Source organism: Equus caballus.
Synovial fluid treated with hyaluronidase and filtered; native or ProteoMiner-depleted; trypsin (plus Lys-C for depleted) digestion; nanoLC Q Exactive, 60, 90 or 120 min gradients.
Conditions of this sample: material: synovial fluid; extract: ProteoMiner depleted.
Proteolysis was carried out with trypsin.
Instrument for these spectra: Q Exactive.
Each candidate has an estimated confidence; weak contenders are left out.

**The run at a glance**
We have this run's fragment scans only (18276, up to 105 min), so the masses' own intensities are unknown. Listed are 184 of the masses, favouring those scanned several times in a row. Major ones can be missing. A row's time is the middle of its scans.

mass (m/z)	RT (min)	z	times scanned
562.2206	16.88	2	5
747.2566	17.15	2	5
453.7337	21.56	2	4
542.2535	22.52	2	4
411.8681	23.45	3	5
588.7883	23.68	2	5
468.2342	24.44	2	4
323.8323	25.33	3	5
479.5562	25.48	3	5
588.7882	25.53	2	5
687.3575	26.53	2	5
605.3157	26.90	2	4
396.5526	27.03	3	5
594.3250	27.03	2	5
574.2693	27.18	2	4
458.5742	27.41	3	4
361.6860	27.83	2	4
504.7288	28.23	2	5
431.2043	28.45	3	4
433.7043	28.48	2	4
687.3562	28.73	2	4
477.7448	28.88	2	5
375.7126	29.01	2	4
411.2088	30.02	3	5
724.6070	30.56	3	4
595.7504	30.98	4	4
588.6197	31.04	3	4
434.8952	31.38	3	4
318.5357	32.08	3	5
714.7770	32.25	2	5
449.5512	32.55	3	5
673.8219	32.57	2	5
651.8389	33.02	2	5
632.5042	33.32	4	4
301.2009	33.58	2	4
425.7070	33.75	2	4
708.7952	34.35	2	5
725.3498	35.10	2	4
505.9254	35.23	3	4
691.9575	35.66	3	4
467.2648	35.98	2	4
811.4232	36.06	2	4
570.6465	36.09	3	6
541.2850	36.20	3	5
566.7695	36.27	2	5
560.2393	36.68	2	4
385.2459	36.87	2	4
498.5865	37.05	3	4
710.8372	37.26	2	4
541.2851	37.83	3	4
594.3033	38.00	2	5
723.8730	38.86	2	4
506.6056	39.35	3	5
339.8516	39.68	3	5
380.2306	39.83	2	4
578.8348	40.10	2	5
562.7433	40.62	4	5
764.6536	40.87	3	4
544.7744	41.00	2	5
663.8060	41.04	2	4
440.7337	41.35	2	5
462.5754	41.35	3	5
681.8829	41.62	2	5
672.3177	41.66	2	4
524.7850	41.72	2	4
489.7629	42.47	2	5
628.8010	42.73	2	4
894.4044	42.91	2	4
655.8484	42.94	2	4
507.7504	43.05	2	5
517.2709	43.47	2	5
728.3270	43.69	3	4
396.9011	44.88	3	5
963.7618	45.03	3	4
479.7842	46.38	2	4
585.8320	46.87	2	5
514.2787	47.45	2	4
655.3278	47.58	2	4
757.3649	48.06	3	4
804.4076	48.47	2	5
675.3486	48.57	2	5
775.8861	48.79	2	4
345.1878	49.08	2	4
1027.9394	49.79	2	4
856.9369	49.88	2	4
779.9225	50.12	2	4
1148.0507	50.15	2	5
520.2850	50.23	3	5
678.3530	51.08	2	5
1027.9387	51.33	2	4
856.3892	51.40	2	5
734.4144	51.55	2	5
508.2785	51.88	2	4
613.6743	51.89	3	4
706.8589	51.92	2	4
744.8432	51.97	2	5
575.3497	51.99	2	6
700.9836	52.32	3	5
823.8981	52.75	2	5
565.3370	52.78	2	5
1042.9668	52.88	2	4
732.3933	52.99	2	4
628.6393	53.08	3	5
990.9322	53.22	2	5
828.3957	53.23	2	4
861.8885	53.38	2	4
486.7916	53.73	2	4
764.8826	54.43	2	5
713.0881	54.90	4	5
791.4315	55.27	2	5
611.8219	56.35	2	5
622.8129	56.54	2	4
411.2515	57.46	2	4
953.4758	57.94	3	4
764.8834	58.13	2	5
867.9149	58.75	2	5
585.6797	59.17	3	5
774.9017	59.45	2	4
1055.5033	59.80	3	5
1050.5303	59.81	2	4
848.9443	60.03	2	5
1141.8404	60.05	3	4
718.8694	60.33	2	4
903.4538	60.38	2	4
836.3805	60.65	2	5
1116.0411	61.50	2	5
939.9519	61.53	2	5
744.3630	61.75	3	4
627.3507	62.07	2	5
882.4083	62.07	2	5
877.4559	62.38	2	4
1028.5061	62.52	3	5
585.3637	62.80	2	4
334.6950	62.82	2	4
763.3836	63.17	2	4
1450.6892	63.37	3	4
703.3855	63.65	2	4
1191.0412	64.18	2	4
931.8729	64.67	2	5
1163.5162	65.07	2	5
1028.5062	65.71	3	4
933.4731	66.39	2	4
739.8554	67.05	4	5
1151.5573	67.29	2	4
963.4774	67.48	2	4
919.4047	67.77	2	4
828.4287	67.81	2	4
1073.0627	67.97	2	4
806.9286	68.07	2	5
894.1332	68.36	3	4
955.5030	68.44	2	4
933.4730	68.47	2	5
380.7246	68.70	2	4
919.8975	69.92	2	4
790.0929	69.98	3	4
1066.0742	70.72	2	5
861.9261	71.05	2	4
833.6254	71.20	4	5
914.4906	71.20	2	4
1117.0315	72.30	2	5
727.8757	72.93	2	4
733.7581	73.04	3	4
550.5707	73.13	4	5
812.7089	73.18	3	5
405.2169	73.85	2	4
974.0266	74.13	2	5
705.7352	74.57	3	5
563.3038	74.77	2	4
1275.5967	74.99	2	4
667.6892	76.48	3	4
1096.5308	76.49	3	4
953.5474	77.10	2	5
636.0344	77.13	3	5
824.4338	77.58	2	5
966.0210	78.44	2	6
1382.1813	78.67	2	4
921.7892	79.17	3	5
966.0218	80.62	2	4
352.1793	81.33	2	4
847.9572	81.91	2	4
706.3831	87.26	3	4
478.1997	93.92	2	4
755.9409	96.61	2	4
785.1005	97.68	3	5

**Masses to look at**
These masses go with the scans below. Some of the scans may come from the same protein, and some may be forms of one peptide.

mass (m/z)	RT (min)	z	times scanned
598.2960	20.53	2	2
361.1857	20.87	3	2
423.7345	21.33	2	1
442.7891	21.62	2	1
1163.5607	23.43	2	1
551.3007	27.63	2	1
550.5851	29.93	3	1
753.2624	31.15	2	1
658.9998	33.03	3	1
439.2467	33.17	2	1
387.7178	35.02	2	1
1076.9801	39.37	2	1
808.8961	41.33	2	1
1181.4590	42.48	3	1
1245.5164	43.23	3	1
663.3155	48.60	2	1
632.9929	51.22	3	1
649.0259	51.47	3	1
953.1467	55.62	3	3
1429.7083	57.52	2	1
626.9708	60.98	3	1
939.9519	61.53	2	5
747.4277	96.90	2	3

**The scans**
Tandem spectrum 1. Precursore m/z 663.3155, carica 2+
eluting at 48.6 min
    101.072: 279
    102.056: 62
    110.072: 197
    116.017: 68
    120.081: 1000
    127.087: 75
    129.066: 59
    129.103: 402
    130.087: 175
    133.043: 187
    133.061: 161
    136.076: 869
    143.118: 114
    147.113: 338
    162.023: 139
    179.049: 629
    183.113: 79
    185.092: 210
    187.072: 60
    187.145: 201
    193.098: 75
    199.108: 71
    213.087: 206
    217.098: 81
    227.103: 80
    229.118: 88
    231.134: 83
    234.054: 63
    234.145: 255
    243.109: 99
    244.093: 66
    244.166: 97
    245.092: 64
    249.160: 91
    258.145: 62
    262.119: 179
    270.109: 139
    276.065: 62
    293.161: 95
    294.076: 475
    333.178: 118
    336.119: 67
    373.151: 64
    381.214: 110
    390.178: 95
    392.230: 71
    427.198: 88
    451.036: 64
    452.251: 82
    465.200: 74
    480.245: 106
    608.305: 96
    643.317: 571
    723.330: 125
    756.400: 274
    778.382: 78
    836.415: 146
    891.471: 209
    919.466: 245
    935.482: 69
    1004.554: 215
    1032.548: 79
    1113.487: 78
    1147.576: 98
Possible sequences:
* RGAGSVDLYLDC[Carbamidomethyl] | favoured, 80%
Protein: Thrombospondin-4 (THBS4, F7E0P3), if the peptide is right
Ion assignments: imm. C(cam) at 133.043, imm. Y at 136.076, y1+ at 179.049, y2-H2O+ at 276.065, y2+ at 294.076, b7+ at 643.317, b8+ at 756.400, a9+ at 891.471, b9+ at 919.466, a10+ at 1004.554, b10+ at 1032.548, b11+ at 1147.576

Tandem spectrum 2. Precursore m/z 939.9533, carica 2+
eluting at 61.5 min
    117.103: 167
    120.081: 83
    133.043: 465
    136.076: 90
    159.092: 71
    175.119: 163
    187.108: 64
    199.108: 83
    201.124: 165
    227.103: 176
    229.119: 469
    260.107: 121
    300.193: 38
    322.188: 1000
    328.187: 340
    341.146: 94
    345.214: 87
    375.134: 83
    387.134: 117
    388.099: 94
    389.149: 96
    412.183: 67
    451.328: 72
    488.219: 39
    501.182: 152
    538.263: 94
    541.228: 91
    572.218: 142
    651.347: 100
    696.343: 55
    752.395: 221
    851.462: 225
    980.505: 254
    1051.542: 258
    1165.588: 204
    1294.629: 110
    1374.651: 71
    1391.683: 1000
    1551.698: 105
Possible sequences:
* IDVC[Carbamidomethyl]PENAEVTLTDFR | secure, 99%
Protein: Thrombospondin-4 (THBS4, F7E0P3)
Ion assignments: imm. F at 120.081, imm. C(cam) at 133.043, y1+ at 175.119, PE-CO internal at 199.108, a2+ at 201.124, PE internal at 227.103, b2+ at 229.119, VC[Carbamidomethyl] internal at 260.107, a3+ at 300.193, y2+ at 322.188, b3+ at 328.187, PEN internal at 341.146, DVC[Carbamidomethyl] internal at 375.134, C[Carbamidomethyl]PE internal at 387.134, PENA internal at 412.183, b4+ at 488.219, y4+ at 538.263, PENAE internal at 541.228, y5+ at 651.347, y12++ at 696.343, y6+ at 752.395, y7+ at 851.462, y8+ at 980.505, y9+ at 1051.542, y10+ at 1165.588, y11+ at 1294.629, y12-NH3+ at 1374.651, y12+ at 1391.683

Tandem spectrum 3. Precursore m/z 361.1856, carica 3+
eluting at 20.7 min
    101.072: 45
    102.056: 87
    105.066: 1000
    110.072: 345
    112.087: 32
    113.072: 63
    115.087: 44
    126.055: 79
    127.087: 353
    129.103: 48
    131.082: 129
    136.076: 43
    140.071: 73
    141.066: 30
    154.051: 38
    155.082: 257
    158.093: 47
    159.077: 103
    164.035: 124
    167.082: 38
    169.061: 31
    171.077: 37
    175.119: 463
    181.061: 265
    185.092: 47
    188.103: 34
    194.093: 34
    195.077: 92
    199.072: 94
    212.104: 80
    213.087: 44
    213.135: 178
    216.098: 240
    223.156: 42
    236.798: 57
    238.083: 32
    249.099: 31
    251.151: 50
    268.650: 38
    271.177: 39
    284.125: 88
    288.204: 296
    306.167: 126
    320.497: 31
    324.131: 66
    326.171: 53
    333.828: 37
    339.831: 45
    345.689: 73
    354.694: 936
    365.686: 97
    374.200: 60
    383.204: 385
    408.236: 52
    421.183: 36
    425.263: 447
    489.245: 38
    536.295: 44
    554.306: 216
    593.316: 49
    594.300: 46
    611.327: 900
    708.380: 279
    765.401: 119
Possible sequences:
* SQTGPGEHLR | secure, 99%
Protein: Thrombospondin-4 (THBS4, F7E0P3)
Ion assignments: imm. Q at 101.072, imm. E at 102.056, imm. H at 110.072, imm. R-NH3 at 112.087, GP-CO internal at 127.087, TG-CO internal at 131.082, TG-H2O internal at 141.066, GP internal at 155.082, y1-NH3+ at 158.093, TG internal at 159.077, y1+ at 175.119, a2+ at 188.103, b2-NH3+ at 199.072, GPG internal at 212.104, y3++ at 213.135, b2+ at 216.098, HL-CO internal at 223.156, HL internal at 251.151, y4-H2O++ at 268.650, y2-NH3+ at 271.177, PGE internal at 284.125, y2+ at 288.204, y5++ at 306.167, GEH internal at 324.131, y6-H2O++ at 345.689, y6++ at 354.694, y7-H2O++ at 374.200, y7++ at 383.204, y3-NH3+ at 408.236, PGEH internal at 421.183, y3+ at 425.263, y9-NH3++ at 489.245, y4-H2O+ at 536.295, y4+ at 554.306, y5-H2O+ at 593.316, y5-NH3+ at 594.300, y5+ at 611.327, y6+ at 708.380, y7+ at 765.401

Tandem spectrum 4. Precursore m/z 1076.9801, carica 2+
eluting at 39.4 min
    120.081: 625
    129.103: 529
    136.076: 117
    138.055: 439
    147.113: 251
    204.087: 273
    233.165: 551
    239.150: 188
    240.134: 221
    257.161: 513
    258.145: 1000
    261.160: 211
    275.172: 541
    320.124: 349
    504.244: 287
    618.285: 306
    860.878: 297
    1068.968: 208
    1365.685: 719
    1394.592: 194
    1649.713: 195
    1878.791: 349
Possible sequences:
* IFGDAC[Carbamidomethyl]DNC[Carbamidomethyl]RNVLNNDQK | probable, 90%
Protein: Thrombospondin-4 (THBS4, F7E0P3)
Ion assignments: imm. F at 120.081, y1-H2O+ at 129.103, y1+ at 147.113, a2+ at 233.165, y2-H2O+ at 257.161, y2-NH3+ at 258.145, b2+ at 261.160, y2+ at 275.172, FGD internal at 320.124, b5+ at 504.244, y5+ at 618.285, y14++ at 860.878, b14+ at 1649.713, b16+ at 1878.791

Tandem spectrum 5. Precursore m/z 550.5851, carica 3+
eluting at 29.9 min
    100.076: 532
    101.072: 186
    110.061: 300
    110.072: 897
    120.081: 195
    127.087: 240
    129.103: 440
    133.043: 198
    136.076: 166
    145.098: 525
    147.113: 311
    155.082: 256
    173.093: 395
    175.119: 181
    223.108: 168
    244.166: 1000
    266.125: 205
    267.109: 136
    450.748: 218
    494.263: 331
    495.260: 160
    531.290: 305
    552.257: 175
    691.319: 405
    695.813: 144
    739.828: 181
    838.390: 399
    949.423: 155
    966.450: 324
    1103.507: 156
Possible sequences:
* ATSGTEHQFC[Carbamidomethyl]GGRLE | secure, 99%
Protein: Procollagen C-endopeptidase enhancer (PCOLCE, F6WZ69)
Ion assignments: imm. Q at 101.072, imm. H at 110.072, imm. F at 120.081, imm. C(cam) at 133.043, a2+ at 145.098, b2-H2O+ at 155.082, b2+ at 173.093, HQ internal at 266.125, EH internal at 267.109, y5+ at 531.290, y9++ at 552.257, y6+ at 691.319, y12++ at 695.813, y7+ at 838.390, y8-NH3+ at 949.423, y8+ at 966.450, y9+ at 1103.507

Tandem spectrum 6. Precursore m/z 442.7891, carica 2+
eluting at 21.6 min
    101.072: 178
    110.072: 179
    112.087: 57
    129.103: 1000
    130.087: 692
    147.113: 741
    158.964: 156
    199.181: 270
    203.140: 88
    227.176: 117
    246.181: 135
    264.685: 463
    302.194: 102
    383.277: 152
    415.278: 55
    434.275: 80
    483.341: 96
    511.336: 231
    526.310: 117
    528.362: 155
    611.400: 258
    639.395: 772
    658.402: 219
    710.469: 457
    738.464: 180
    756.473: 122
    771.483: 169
Possible sequences:
* LLRQQVK | secure, 99%
Protein: Thrombospondin-4 (THBS4, F7E0P3)
Ion assignments: imm. Q at 101.072, imm. R-NH3 at 112.087, y1-H2O+ at 129.103, y1-NH3+ at 130.087, y1+ at 147.113, a2+ at 199.181, b2+ at 227.176, y2+ at 246.181, b3+ at 383.277, precursor-NH3++ at 434.275, a4+ at 483.341, b4+ at 511.336, LRQQ internal at 526.310, a5+ at 611.400, b5+ at 639.395, y5+ at 658.402, a6+ at 710.469, b6+ at 738.464, y6+ at 771.483

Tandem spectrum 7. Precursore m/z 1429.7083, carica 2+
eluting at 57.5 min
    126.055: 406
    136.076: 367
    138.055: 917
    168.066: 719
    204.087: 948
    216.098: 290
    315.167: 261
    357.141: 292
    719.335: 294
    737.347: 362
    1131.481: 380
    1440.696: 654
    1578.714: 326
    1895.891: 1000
Possible sequences:
* YTASSQVLLPSGDVPLVC[Carbamidomethyl]TVNHSN[Deamidated]GNK | outside chance, 20%
* YTASSQVLLPSGDVPLVC[Carbamidomethyl]TVNHSNGN[Deamidated]K | outside chance, 20%
* YTASSQVLLPSGDVPLVC[Carbamidomethyl]TVN[Deamidated]HSNGNK | outside chance, 15%
The doubt is over which residue is modified.
Protein: Ig mu chain C region (IGHM, A0A9L0S925), if the peptide is right
Ion assignments under the best match: imm. Y at 136.076, SQ internal at 216.098, SQV internal at 315.167, PSGD internal at 357.141, b7-H2O+ at 719.335, b7+ at 737.347, y10+ at 1131.481, y13+ at 1440.696, y18+ at 1895.891

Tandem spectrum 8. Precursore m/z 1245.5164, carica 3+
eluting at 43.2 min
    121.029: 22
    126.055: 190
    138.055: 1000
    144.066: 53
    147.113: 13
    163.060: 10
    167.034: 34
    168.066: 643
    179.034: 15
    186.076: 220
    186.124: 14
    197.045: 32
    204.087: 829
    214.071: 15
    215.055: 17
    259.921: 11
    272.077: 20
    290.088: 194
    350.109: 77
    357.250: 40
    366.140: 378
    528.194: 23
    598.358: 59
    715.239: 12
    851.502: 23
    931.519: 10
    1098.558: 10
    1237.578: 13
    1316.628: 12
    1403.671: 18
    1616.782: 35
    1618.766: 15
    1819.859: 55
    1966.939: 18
Possible sequences:
* NVSSMC[Carbamidomethyl]SPNSPVPIK, glycosylated (about 2118 Da of glycan, composition uncertain) | probable, 90%
Protein: Ig mu chain C region (IGHM, A0A9L0S925)
Ion assignments: ox HexNAc fragment at 138.055, ox HexNAc fragment at 144.066, y1+ at 147.113, ox HexNAc-2H2O at 168.066, ox HexNAc-H2O at 186.076, a2+ at 186.124, ox HexNAc at 204.087, y3+ at 357.250, ox HexHexNAc at 366.140, ox Hex2HexNAc at 528.194, y8+ at 851.502, y10+ at 1098.558, y12+ at 1316.628, y13+ at 1403.671, Y0+ at 1616.782, Y1+ at 1819.859

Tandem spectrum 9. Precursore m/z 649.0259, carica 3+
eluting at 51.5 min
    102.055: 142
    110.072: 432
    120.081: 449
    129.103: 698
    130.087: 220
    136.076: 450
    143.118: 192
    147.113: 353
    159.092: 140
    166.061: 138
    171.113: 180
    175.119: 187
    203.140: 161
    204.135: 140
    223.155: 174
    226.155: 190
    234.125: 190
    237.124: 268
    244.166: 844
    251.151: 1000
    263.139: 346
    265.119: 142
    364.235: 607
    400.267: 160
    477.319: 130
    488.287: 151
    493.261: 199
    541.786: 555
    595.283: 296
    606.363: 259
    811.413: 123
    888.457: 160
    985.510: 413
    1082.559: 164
Possible sequences:
* LHIIEVGTPPTGNQPFPK | secure, 99%
Protein: Clathrin heavy chain (CLTC, A0A3Q2GYQ4)
Ion assignments: imm. E at 102.055, imm. H at 110.072, imm. F at 120.081, y1-H2O+ at 129.103, y1-NH3+ at 130.087, y1+ at 147.113, a2+ at 223.155, y2-H2O+ at 226.155, y2+ at 244.166, b2+ at 251.151, b3+ at 364.235, b4+ at 477.319, y4+ at 488.287, y9++ at 493.261, y10++ at 541.786, PPTGNQ internal at 595.283, b5+ at 606.363, y8+ at 888.457, y9+ at 985.510, y10+ at 1082.559

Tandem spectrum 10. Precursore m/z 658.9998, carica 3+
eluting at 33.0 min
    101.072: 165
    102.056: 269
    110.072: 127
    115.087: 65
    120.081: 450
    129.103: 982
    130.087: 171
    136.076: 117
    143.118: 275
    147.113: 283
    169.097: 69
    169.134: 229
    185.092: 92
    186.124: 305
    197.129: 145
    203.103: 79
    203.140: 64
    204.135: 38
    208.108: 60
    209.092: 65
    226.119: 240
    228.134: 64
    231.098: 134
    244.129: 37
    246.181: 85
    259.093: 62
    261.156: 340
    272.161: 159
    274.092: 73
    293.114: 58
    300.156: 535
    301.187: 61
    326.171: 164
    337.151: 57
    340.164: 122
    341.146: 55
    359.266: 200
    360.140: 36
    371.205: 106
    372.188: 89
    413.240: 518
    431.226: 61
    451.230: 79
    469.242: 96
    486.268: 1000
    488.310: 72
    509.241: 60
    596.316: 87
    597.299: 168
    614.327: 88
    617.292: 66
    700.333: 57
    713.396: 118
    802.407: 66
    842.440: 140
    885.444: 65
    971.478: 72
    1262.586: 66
Possible sequences:
* GKPVESGFTTEEVQPQNK | secure, 99%
Protein: Ig mu chain C region (IGHM, A0A9L0S925)
Ion assignments: imm. Q at 101.072, imm. E at 102.056, imm. F at 120.081, y1-H2O+ at 129.103, y1-NH3+ at 130.087, y1+ at 147.113, b2-NH3+ at 169.097, b2+ at 186.124, y2-NH3+ at 244.129, y2+ at 261.156, PVE internal at 326.171, PQN internal at 340.164, TEE internal at 360.140, y3-H2O+ at 371.205, y3-NH3+ at 372.188, y4-NH3+ at 469.242, y4+ at 486.268, y5-NH3+ at 597.299, y5+ at 614.327, PVESGF internal at 617.292, y6+ at 713.396, b8+ at 802.407, y7+ at 842.440, b9-H2O+ at 885.444, y8+ at 971.478, b12+ at 1262.586

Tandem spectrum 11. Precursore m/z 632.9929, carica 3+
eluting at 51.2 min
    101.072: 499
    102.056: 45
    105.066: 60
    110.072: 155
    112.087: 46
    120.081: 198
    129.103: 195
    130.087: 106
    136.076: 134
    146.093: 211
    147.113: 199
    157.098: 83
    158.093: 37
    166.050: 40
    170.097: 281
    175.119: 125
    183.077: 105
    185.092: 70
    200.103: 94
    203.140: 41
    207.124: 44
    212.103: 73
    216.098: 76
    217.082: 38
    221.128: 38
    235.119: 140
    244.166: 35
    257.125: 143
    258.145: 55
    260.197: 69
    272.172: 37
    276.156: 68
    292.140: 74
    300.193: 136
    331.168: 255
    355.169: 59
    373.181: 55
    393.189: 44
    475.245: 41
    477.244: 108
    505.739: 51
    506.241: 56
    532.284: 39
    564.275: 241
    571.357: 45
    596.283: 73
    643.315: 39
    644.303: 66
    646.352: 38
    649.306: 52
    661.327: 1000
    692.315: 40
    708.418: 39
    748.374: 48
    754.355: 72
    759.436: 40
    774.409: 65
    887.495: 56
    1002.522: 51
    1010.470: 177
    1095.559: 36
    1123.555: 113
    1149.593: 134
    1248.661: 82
Possible sequences:
* GAQASPHVFDLLPSSSQR | secure, 99%
Protein: Thrombospondin-4 (THBS4, F7E0P3)
Ion assignments: a2+ at 101.072, imm. H at 110.072, imm. R-NH3 at 112.087, imm. F at 120.081, SP-CO internal at 157.098, y1-NH3+ at 158.093, y1+ at 175.119, SP internal at 185.092, AQ internal at 200.103, PH-CO internal at 207.124, SQ internal at 216.098, PH internal at 235.119, b3+ at 257.125, y6++ at 331.168, y3-NH3+ at 373.181, ASPH internal at 393.189, y4+ at 477.244, b10++ at 505.739, b10++ iso1 at 506.241, y5+ at 564.275, PHVFD internal at 596.283, y6-H2O+ at 643.315, y6-NH3+ at 644.303, b7+ at 649.306, y6+ at 661.327, b8+ at 748.374, y7+ at 774.409, y8+ at 887.495, y9+ at 1002.522, b10+ at 1010.470, a11+ at 1095.559, b11+ at 1123.555, y10+ at 1149.593, y11+ at 1248.661

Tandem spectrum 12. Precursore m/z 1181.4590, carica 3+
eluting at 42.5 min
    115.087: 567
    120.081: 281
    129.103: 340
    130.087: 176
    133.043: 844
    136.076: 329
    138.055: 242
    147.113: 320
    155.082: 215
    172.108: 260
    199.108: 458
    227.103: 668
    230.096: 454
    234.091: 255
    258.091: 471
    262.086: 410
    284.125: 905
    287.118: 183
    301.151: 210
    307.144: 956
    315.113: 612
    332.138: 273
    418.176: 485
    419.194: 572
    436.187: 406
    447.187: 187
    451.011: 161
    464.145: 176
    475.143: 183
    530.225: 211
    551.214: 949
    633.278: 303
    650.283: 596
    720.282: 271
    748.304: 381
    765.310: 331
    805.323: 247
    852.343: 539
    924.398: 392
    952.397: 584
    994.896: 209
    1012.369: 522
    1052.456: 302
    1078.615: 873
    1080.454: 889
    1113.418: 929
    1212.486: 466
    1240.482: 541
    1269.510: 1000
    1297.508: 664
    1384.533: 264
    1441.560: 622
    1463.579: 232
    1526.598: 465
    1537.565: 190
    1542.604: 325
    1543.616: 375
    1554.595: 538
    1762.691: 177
Possible sequences:
* C[Carbamidomethyl]TNTRDGFQC[Carbamidomethyl]GPC[Carbamidomethyl]PEGYTGN[Deamidated]GVTC[Carbamidomethyl]SDVDEC[Carbamidomethyl]K | secure, 98%
Protein: Thrombospondin-4 (THBS4, F7E0P3)
Ion assignments: imm. F at 120.081, y1-H2O+ at 129.103, y1-NH3+ at 130.087, a1+ at 133.043, imm. Y at 136.076, y1+ at 147.113, GP internal at 155.082, PE-CO internal at 199.108, PE internal at 227.103, PC[Carbamidomethyl]-CO internal at 230.096, a2+ at 234.091, PC[Carbamidomethyl] internal at 258.091, b2+ at 262.086, PEG internal at 284.125, y2+ at 307.144, C[Carbamidomethyl]GP internal at 315.113, y3-H2O+ at 418.176, y3+ at 436.187, PEGY internal at 447.187, TC[Carbamidomethyl]SD internal at 464.145, C[Carbamidomethyl]GPC[Carbamidomethyl] internal at 475.143, y4+ at 551.214, b5+ at 633.278, y5+ at 650.283, b6+ at 748.304, y6+ at 765.310, b7+ at 805.323, y7+ at 852.343, a8+ at 924.398, b8+ at 952.397, y18++ at 994.896, y8+ at 1012.369, a9+ at 1052.456, b9+ at 1080.454, y9+ at 1113.418, y10+ at 1212.486, b10+ at 1240.482, y11+ at 1269.510, b11+ at 1297.508, y12+ at 1384.533, y13+ at 1441.560, a13+ at 1526.598, b13-NH3+ at 1537.565, y14+ at 1542.604, y14+ iso1 at 1543.616, b13+ at 1554.595, y16+ at 1762.691

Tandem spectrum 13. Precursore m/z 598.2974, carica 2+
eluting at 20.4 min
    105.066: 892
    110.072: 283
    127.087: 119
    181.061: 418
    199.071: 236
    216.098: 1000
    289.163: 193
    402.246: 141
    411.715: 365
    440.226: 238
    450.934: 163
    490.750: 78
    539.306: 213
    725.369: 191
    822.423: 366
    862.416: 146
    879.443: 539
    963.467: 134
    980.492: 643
Compared with scan 3, the neutral mass is about 114.05 Da heavier. The peaks in common include that scan's b2+. Shifted by that mass: that scan's y1+ to 289.163 (y2+ here), y2+ to 402.246 (y3+ here), y3+ to 539.306 (y4+ here), y5+ to 725.369 (y6+ here), y6+ to 822.423 (y7+ here).
Possible sequences:
* SQTGPGEHLRN | secure, 99%
Protein: Thrombospondin-4 (THBS4, F7E0P3)
Ion assignments: imm. H at 110.072, b2-NH3+ at 199.071, b2+ at 216.098, y2+ at 289.163, y3+ at 402.246, y7++ at 411.715, y8++ at 440.226, y9++ at 490.750, y4+ at 539.306, y6+ at 725.369, y7+ at 822.423, y8-NH3+ at 862.416, y8+ at 879.443, y9-NH3+ at 963.467, y9+ at 980.492

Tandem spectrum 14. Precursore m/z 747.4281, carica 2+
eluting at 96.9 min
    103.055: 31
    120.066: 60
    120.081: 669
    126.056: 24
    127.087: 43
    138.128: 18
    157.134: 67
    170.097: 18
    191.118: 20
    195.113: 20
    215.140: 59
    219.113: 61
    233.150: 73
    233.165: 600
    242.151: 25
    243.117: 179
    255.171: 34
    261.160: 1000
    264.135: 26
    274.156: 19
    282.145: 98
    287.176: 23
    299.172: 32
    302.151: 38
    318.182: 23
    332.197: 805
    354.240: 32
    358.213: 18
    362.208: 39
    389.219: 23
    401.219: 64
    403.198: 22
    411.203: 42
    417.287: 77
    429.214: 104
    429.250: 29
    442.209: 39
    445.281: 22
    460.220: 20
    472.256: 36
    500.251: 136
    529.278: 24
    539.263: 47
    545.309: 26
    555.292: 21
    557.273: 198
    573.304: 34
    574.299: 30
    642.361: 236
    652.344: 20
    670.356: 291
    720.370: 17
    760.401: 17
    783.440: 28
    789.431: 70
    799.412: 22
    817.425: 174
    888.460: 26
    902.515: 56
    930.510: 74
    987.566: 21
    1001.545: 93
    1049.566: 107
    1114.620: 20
Possible sequences:
* IFAIPPSFAGIFLT | secure, 98%
Protein: Ig mu chain C region (IGHM, A0A9L0S925)
Ion assignments: y1+ at 120.066, imm. F at 120.081, FA-CO internal at 191.118, PP internal at 195.113, y2-H2O+ at 215.140, FA internal at 219.113, y2+ at 233.150, a2+ at 233.165, AGI internal at 242.151, b2+ at 261.160, PPS-H2O internal at 264.135, PPS internal at 282.145, GIF internal at 318.182, b3+ at 332.197, y3-H2O+ at 362.208, FAGI internal at 389.219, PSFA internal at 403.198, a4+ at 417.287, PPSF internal at 429.214, FAIP internal at 429.250, b4+ at 445.281, PSFAG internal at 460.220, PPSFA internal at 500.251, PPSFAG internal at 557.273, PSFAGI internal at 573.304, b10+ at 1001.545, y10+ at 1049.566, b11+ at 1114.620

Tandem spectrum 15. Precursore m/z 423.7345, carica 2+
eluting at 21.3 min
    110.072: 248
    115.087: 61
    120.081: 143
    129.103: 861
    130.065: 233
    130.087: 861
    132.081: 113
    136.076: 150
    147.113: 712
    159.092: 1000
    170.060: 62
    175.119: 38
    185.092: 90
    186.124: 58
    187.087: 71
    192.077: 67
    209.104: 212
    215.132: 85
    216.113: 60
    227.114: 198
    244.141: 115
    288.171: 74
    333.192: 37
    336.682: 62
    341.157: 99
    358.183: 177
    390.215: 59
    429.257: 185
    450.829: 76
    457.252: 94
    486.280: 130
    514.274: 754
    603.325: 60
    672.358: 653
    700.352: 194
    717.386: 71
Possible sequences:
* SRNVGWK | secure, 98%
Protein: Thrombospondin-4 (THBS4, F7E0P3)
Ion assignments: y1-H2O+ at 129.103, y1-NH3+ at 130.087, y1+ at 147.113, imm. W at 159.092, b2-NH3+ at 227.114, b2+ at 244.141, y2+ at 333.192, b3-NH3+ at 341.157, b3+ at 358.183, y3+ at 390.215, a4+ at 429.257, b4+ at 457.252, a5+ at 486.280, b5+ at 514.274, y5+ at 603.325, a6+ at 672.358, b6+ at 700.352

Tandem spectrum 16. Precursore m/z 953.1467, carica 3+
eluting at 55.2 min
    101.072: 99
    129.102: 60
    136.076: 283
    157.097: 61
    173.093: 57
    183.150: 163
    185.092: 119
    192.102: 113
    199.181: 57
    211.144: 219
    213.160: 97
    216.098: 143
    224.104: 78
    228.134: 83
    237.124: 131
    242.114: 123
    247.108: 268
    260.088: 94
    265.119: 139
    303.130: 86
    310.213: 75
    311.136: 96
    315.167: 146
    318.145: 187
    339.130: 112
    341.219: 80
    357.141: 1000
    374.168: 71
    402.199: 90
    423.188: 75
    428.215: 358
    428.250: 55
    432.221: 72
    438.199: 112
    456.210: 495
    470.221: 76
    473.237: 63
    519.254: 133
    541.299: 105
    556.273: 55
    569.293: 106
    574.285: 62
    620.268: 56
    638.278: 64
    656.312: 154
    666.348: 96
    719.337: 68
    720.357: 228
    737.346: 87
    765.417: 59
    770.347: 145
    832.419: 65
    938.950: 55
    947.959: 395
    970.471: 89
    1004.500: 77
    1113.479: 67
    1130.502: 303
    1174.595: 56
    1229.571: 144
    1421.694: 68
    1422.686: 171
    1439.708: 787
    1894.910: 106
Possible sequences:
* YTASSQVLLPSGDVPLVC[Carbamidomethyl]TVNHSNGNK | secure, 99%
Protein: Ig mu chain C region (IGHM, A0A9L0S925)
Ion assignments: imm. Q at 101.072, y1-H2O+ at 129.102, imm. Y at 136.076, PS-CO internal at 157.097, TA internal at 173.093, LP-CO internal at 183.150, PS internal at 185.092, LP internal at 211.144, VL internal at 213.160, SQ internal at 216.098, PSG-H2O internal at 224.104, QV internal at 228.134, a2+ at 237.124, PSG internal at 242.114, b2-H2O+ at 247.108, SGD internal at 260.088, b2+ at 265.119, SSQ internal at 303.130, VPL internal at 310.213, SQV internal at 315.167, b3-H2O+ at 318.145, QVL internal at 341.219, PSGD internal at 357.141, ASSQ internal at 374.168, SSQV internal at 402.199, b4+ at 423.188, SQVL internal at 428.250, y4+ at 432.221, PSGDV internal at 456.210, y5+ at 519.254, b6-H2O+ at 620.268, b6+ at 638.278, y6+ at 656.312, b7-H2O+ at 719.337, y13++ at 720.357, b7+ at 737.346, b8-H2O+ at 832.419, y18-H2O++ at 938.950, y18++ at 947.959, y9+ at 970.471, y19++ at 1004.500, y10-NH3+ at 1113.479, y10+ at 1130.502, y11+ at 1229.571, y13-H2O+ at 1421.694, y13-NH3+ at 1422.686, y13+ at 1439.708, y18+ at 1894.910

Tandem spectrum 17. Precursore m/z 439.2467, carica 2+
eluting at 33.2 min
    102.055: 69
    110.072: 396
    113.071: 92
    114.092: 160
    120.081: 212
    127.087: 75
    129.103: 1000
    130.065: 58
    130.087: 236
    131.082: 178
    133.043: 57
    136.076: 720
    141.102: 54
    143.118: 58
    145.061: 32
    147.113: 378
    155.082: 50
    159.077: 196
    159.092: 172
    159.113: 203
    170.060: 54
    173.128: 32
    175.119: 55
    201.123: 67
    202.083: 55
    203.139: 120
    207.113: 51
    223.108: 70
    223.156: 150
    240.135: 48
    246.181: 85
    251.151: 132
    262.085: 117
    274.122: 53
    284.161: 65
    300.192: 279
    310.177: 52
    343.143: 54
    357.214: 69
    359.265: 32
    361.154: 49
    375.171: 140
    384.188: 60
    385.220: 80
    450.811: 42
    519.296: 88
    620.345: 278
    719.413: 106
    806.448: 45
Possible sequences:
* ASVTC[Carbamidomethyl]LVK | secure, 99%
Protein: Ig mu chain C region (IGHM, A0A9L0S925)
Ion assignments: y1-H2O+ at 129.103, y1-NH3+ at 130.087, a2+ at 131.082, imm. C(cam) at 133.043, y1+ at 147.113, b2+ at 159.077, b3-H2O+ at 240.135, y2+ at 246.181, VTC[Carbamidomethyl]-H2O internal at 343.143, y3+ at 359.265, VTC[Carbamidomethyl] internal at 361.154, TC[Carbamidomethyl]L internal at 375.171, y4+ at 519.296, y5+ at 620.345, y6+ at 719.413, y7+ at 806.448

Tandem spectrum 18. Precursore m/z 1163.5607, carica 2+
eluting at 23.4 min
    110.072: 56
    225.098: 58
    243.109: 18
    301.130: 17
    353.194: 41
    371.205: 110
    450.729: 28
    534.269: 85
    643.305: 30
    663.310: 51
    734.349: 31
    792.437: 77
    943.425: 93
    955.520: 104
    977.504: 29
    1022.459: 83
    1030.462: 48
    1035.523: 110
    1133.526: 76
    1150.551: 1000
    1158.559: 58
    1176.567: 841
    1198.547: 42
Possible sequences: no peptide assigned

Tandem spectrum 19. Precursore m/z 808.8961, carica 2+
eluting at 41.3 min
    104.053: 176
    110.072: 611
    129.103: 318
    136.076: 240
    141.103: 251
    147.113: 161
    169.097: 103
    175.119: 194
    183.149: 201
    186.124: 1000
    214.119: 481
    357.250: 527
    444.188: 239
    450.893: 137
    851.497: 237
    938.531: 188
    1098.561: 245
Possible sequences:
* NVSSMC[Carbamidomethyl]SPNSPVPIK | probable, 90%
Protein: Ig mu chain C region (IGHM, A0A9L0S925)
Ion assignments: imm. M at 104.053, y1-H2O+ at 129.103, y1+ at 147.113, a2+ at 186.124, b2+ at 214.119, y3+ at 357.250, y8+ at 851.497, y9+ at 938.531, y10+ at 1098.561

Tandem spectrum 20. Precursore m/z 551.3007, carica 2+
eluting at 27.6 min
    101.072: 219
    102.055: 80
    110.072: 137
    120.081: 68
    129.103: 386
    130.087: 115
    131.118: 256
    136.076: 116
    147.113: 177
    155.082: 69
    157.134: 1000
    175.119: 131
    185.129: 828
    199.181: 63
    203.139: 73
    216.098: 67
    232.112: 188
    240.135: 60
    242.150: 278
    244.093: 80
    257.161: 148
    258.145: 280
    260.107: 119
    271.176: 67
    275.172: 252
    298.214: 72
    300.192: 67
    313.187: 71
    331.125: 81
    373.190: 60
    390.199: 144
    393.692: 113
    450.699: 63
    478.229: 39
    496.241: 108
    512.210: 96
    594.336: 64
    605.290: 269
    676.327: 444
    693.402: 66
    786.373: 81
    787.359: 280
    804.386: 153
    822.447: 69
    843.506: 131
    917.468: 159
Possible sequences:
* ALLQASQDQK | secure, 99%
Protein: Moesin (MSN, A0A3Q2HM18)
Ion assignments: imm. Q at 101.072, y1-H2O+ at 129.103, y1-NH3+ at 130.087, y1+ at 147.113, a2+ at 157.134, b2+ at 185.129, SQ internal at 216.098, LQ internal at 242.150, QD internal at 244.093, y2-H2O+ at 257.161, y2-NH3+ at 258.145, y2+ at 275.172, b3+ at 298.214, LQA internal at 313.187, SQD internal at 331.125, y3+ at 390.199, y7-H2O++ at 393.692, y5+ at 605.290, y6+ at 676.327, y7-H2O+ at 786.373, y7-NH3+ at 787.359, y7+ at 804.386, y8+ at 917.468

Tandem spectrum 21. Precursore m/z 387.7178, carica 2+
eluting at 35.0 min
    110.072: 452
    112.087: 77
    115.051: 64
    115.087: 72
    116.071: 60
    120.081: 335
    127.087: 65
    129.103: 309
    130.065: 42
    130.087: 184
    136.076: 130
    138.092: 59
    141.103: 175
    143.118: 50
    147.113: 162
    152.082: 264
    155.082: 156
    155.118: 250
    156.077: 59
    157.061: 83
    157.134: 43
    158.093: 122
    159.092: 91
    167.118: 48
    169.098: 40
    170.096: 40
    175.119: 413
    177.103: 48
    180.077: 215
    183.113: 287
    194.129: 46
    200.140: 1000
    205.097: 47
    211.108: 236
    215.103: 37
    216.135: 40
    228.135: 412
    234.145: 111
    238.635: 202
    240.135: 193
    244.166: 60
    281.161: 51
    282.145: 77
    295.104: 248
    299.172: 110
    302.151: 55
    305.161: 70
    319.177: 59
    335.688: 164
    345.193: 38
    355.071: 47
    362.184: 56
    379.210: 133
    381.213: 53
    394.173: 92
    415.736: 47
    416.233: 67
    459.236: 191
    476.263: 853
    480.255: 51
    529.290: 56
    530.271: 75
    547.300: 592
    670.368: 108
Possible sequences:
* NLAPGFR | probable, 90%
Protein: Thrombospondin-4 (THBS4, F7E0P3)
Ion assignments: imm. R-NH3 at 112.087, imm. F at 120.081, PG-CO internal at 127.087, AP-CO internal at 141.103, PG internal at 155.082, y1-NH3+ at 158.093, AP internal at 169.098, y1+ at 175.119, GF-CO internal at 177.103, a2+ at 200.140, GF internal at 205.097, b2-NH3+ at 211.108, b2+ at 228.135, y4++ at 238.635, b3-H2O+ at 281.161, b3-NH3+ at 282.145, b3+ at 299.172, PGF internal at 302.151, y2-NH3+ at 305.161, y3-NH3+ at 362.184, y3+ at 379.210, y4-NH3+ at 459.236, y4+ at 476.263, y5-NH3+ at 530.271, y5+ at 547.300

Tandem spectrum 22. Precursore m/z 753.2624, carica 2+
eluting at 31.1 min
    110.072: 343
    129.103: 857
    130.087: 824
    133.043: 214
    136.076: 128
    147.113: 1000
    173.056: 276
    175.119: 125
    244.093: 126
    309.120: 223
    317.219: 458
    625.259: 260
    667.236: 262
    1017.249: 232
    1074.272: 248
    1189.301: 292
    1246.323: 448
Possible sequences:
* GDAC[Carbamidomethyl]DDDMDGDGIK + a sodium ion in place of a proton (+21.982 Da) (site open) | probable, 90%
Protein: Thrombospondin-4 (THBS4, F7E0P3)
Ion assignments: y1-H2O+ at 129.103, y1-NH3+ at 130.087, imm. C(cam) at 133.043, y1+ at 147.113, b2+ at 173.056, b3+ at 244.093, y3+ at 317.219, y12++ at 667.236, b9+ at 1017.249, b10+ at 1074.272, b11+ at 1189.301, b12+ at 1246.323

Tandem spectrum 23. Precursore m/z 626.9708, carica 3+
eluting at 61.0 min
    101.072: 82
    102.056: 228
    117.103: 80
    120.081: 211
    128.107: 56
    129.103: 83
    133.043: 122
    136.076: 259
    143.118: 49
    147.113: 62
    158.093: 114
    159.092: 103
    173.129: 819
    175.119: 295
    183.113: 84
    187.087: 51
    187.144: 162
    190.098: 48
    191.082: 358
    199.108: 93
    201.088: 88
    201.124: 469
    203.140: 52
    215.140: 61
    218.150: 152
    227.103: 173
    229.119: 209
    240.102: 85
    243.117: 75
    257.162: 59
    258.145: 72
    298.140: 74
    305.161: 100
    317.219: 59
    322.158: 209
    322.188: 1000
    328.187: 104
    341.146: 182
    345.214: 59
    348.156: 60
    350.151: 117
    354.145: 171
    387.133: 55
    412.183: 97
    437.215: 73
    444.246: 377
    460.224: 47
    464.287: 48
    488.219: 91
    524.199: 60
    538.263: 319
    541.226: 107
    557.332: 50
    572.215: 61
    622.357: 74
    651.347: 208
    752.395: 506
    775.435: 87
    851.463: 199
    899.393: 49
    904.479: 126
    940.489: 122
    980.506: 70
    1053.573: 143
The same neutral mass as scan 2, in a different charge state. Shared peaks include that scan's b4+, y1+, y2+, y4+, y5+, y6+, y7+ and y8+.
Possible sequences:
* IDVC[Carbamidomethyl]PENAEVTLTDFR | secure, 99%
Protein: Thrombospondin-4 (THBS4, F7E0P3)
Ion assignments: imm. E at 102.056, imm. F at 120.081, imm. C(cam) at 133.043, y1-NH3+ at 158.093, y1+ at 175.119, TL-CO internal at 187.144, PE-CO internal at 199.108, AE internal at 201.088, a2+ at 201.124, TL internal at 215.140, PE internal at 227.103, b2+ at 229.119, y2-NH3+ at 305.161, y2+ at 322.188, b3+ at 328.187, PEN internal at 341.146, C[Carbamidomethyl]PE internal at 387.133, PENA internal at 412.183, y3+ at 437.215, a4+ at 460.224, b4+ at 488.219, y4+ at 538.263, PENAE internal at 541.226, y5+ at 651.347, y6+ at 752.395, y7+ at 851.463, b8+ at 899.393, y8+ at 980.506
Probably mixed in: TVLGNFSAFVAK, charge 2, m/z 627.35; its peaks: y1+ at 147.113, y2+ at 218.150, y3+ at 317.219, y4+ at 464.287, y6+ at 622.357, y9+ at 940.489, y10+ at 1053.573

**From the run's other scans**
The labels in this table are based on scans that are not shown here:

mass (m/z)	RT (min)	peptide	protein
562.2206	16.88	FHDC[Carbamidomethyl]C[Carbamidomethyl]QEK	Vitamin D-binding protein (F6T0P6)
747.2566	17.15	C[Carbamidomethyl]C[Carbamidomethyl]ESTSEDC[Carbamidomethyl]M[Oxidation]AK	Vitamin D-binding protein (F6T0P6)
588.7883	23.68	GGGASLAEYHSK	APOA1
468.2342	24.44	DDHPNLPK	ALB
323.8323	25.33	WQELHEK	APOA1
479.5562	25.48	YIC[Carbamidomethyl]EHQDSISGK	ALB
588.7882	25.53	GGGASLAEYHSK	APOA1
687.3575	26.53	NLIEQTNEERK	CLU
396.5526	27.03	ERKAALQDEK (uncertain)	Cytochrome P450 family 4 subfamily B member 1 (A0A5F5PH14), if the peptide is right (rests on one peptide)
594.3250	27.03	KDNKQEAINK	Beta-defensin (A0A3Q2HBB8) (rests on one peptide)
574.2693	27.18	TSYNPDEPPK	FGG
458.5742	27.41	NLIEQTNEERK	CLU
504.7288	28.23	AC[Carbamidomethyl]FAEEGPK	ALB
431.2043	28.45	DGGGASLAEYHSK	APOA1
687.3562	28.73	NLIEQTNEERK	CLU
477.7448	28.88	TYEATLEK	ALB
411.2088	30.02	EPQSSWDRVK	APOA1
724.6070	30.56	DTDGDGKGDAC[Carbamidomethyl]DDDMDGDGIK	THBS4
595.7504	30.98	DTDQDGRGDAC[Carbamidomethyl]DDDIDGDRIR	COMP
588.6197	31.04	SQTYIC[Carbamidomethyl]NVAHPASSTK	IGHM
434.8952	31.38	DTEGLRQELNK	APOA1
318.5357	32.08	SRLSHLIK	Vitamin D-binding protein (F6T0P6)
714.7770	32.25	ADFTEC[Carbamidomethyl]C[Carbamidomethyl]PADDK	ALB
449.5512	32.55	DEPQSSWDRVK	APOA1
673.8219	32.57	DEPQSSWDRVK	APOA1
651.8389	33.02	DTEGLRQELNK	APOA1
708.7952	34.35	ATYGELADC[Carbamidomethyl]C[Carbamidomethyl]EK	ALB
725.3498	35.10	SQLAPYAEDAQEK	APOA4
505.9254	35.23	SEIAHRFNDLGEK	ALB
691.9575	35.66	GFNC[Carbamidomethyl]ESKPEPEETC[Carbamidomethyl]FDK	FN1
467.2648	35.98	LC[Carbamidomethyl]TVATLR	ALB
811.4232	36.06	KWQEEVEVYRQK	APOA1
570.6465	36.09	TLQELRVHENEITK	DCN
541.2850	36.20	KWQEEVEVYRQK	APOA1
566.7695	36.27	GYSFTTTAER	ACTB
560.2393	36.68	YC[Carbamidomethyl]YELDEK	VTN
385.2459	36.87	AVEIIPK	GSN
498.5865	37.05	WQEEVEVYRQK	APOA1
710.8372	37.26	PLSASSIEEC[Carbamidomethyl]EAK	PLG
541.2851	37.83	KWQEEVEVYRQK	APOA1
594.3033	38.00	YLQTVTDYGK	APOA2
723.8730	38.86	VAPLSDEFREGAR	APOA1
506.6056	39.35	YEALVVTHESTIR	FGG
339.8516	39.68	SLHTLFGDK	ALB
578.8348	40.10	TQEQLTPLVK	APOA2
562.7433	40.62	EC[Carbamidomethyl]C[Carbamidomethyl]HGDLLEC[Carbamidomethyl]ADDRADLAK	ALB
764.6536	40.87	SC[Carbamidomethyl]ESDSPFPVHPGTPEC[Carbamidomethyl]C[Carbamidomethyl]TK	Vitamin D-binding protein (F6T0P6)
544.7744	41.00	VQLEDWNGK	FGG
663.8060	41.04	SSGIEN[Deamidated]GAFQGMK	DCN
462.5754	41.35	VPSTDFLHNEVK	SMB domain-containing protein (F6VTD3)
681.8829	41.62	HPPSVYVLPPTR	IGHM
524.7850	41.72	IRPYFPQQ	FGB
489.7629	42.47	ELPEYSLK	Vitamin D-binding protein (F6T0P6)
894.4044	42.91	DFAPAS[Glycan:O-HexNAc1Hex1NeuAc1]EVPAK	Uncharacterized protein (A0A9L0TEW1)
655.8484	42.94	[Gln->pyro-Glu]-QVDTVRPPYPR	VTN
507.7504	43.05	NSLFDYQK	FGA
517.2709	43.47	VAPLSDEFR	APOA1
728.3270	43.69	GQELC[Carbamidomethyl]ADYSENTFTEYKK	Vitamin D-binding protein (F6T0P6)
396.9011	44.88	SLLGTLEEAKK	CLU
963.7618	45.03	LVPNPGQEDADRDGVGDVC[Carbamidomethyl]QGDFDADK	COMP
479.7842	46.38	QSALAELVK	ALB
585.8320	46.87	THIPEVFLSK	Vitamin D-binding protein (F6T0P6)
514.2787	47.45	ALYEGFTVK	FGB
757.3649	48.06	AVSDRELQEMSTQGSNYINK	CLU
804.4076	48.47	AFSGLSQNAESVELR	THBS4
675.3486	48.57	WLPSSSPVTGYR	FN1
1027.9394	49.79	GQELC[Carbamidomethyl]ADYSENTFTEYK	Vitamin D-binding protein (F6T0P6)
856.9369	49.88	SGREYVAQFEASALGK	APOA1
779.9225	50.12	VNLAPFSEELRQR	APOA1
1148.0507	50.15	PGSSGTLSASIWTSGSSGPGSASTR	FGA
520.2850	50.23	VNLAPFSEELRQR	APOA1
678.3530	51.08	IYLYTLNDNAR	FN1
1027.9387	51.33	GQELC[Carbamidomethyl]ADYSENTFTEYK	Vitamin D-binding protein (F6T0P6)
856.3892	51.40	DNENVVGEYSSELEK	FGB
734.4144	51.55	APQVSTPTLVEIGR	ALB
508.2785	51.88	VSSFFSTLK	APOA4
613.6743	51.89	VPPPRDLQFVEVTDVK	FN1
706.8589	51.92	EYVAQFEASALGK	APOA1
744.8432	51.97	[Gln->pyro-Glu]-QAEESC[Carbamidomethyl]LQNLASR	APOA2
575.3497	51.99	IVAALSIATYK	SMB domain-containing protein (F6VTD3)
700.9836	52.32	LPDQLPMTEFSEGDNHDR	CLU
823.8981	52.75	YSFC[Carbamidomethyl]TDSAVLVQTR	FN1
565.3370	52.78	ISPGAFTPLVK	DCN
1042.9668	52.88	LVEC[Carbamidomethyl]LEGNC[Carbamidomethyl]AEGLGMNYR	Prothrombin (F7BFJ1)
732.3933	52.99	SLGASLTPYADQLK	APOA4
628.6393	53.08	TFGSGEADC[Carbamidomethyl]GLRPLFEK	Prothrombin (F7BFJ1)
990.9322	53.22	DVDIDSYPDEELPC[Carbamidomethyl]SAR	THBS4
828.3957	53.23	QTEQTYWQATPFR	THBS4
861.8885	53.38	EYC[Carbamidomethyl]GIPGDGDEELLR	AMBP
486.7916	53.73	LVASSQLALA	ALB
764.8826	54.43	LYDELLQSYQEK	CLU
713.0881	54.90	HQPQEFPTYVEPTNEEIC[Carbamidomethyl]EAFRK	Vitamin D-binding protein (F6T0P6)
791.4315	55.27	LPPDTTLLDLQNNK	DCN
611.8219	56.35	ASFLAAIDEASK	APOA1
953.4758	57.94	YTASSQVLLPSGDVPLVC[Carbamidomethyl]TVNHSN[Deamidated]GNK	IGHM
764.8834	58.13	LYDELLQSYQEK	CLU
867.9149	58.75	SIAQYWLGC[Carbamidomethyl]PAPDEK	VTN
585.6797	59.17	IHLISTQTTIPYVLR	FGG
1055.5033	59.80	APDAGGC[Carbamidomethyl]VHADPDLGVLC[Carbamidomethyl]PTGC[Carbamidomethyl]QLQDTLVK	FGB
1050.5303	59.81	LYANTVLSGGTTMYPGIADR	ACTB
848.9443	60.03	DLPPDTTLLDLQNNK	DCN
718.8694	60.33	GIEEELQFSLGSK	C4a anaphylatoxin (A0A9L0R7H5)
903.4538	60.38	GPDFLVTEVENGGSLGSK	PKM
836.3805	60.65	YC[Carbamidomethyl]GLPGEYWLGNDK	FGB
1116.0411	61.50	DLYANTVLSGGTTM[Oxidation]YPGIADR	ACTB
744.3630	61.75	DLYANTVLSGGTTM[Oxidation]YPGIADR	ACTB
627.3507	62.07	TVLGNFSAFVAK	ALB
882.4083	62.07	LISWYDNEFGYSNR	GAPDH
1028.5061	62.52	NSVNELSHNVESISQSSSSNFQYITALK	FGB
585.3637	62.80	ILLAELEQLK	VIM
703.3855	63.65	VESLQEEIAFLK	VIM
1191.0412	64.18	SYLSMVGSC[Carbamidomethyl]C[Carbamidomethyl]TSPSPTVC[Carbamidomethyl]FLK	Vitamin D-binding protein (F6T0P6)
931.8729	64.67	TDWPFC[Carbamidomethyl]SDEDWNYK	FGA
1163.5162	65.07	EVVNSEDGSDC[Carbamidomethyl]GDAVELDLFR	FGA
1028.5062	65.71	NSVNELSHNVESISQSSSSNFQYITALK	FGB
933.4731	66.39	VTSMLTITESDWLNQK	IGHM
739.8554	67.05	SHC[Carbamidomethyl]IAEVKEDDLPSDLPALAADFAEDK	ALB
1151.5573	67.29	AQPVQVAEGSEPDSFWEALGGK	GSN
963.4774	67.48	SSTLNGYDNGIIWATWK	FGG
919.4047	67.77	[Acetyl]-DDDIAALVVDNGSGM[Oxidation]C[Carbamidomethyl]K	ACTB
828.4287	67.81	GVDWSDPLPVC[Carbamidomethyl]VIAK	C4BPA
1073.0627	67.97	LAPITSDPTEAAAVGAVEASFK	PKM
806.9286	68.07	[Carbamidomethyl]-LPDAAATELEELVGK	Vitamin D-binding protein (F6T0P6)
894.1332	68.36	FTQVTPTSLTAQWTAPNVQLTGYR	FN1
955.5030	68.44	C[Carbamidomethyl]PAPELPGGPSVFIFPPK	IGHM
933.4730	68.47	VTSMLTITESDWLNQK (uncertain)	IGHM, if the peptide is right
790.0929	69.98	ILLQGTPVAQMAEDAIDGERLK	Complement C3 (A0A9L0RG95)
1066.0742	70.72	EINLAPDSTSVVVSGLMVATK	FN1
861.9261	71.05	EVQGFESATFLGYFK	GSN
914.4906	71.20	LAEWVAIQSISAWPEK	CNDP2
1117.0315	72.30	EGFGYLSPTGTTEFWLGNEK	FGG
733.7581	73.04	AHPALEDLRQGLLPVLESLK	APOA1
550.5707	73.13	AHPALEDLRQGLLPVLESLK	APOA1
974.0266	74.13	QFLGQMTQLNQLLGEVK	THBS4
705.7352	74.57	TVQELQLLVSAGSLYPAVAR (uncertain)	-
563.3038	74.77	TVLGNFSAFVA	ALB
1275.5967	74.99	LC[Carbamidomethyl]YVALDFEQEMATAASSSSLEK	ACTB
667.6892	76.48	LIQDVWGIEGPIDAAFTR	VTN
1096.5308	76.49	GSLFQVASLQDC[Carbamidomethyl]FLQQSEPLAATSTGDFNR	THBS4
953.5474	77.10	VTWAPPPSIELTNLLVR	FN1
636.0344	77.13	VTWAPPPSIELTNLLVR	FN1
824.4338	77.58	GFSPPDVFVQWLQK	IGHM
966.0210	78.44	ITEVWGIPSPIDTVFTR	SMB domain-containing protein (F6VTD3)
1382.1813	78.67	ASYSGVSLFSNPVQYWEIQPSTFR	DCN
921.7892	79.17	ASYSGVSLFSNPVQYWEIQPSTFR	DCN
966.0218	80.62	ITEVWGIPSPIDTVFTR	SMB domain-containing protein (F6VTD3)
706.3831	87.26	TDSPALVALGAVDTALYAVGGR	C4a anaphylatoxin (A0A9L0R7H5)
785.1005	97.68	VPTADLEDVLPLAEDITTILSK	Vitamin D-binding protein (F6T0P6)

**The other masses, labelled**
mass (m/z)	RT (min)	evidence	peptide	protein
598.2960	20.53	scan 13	SQTGPGEHLRN	THBS4
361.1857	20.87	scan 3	SQTGPGEHLR	THBS4
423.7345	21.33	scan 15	SRNVGWK	THBS4
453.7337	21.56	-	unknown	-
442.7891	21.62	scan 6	LLRQQVK	THBS4
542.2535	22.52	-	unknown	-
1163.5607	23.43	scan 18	unknown	-
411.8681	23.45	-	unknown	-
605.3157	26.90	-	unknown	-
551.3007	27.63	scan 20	ALLQASQDQK	MSN
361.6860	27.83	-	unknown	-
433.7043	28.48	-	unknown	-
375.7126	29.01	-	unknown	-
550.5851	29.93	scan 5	ATSGTEHQFC[Carbamidomethyl]GGRLE	PCOLCE
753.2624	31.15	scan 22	GDAC[Carbamidomethyl]DDDMDGDGIK + a sodium ion in place of a proton (+21.982 Da) (site open)	THBS4
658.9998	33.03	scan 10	GKPVESGFTTEEVQPQNK	IGHM
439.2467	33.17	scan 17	ASVTC[Carbamidomethyl]LVK	IGHM
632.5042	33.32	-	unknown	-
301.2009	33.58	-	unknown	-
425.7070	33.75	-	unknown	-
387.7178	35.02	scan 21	NLAPGFR	THBS4
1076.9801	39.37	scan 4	IFGDAC[Carbamidomethyl]DNC[Carbamidomethyl]RNVLNNDQK	THBS4
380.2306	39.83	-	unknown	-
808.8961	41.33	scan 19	NVSSMC[Carbamidomethyl]SPNSPVPIK	IGHM
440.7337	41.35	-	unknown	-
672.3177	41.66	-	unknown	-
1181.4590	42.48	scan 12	C[Carbamidomethyl]TNTRDGFQC[Carbamidomethyl]GPC[Carbamidomethyl]PEGYTGN[Deamidated]GVTC[Carbamidomethyl]SDVDEC[Carbamidomethyl]K	THBS4
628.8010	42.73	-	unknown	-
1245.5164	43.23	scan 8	NVSSMC[Carbamidomethyl]SPNSPVPIK carrying about 2118 Da of N-glycan of unsettled composition	IGHM
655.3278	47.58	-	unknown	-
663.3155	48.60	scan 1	RGAGSVDLYLDC[Carbamidomethyl] (uncertain)	THBS4, if the peptide is right
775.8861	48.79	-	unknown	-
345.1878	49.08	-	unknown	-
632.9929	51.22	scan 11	GAQASPHVFDLLPSSSQR	THBS4
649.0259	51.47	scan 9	LHIIEVGTPPTGNQPFPK	CLTC
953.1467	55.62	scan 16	YTASSQVLLPSGDVPLVC[Carbamidomethyl]TVNHSNGNK	IGHM
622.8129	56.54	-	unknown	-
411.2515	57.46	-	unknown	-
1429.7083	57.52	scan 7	YTASSQVLLPSGDVPLVC[Carbamidomethyl]TVNHSN[Deamidated]GNK (only a guess)	IGHM, if the peptide is right
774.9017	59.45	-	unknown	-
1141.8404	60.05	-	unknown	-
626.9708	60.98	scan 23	IDVC[Carbamidomethyl]PENAEVTLTDFR	THBS4
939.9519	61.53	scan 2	IDVC[Carbamidomethyl]PENAEVTLTDFR	THBS4
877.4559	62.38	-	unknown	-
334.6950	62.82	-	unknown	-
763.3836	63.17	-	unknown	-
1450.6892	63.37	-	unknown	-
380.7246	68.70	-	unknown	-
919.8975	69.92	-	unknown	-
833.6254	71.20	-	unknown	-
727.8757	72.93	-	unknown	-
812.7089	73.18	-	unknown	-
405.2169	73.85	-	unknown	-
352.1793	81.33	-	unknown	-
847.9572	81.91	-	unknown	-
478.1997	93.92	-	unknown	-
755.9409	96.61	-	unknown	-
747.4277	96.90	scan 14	IFAIPPSFAGIFLT	IGHM

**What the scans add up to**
- Scans 2, 3, 4, 6, 11, 12, 13, 15, 21, 22 and 23: 10 peptides of Thrombospondin-4 (THBS4, F7E0P3). These scans cover residues 23-40, 240-246, 301-331, 343-349, 538-555, 563-576, 716-731, 841-851 and 870-876 of its 961 residues. Scan 1 may belong here too.
- Scans 8, 10, 14, 16, 17 and 19: 5 peptides of Ig mu chain C region (IGHM, A0A9L0S925). These scans cover residues 135-161, 218-235, 275-303 and 413-420 of its 519 residues. Scan 7 may belong here too.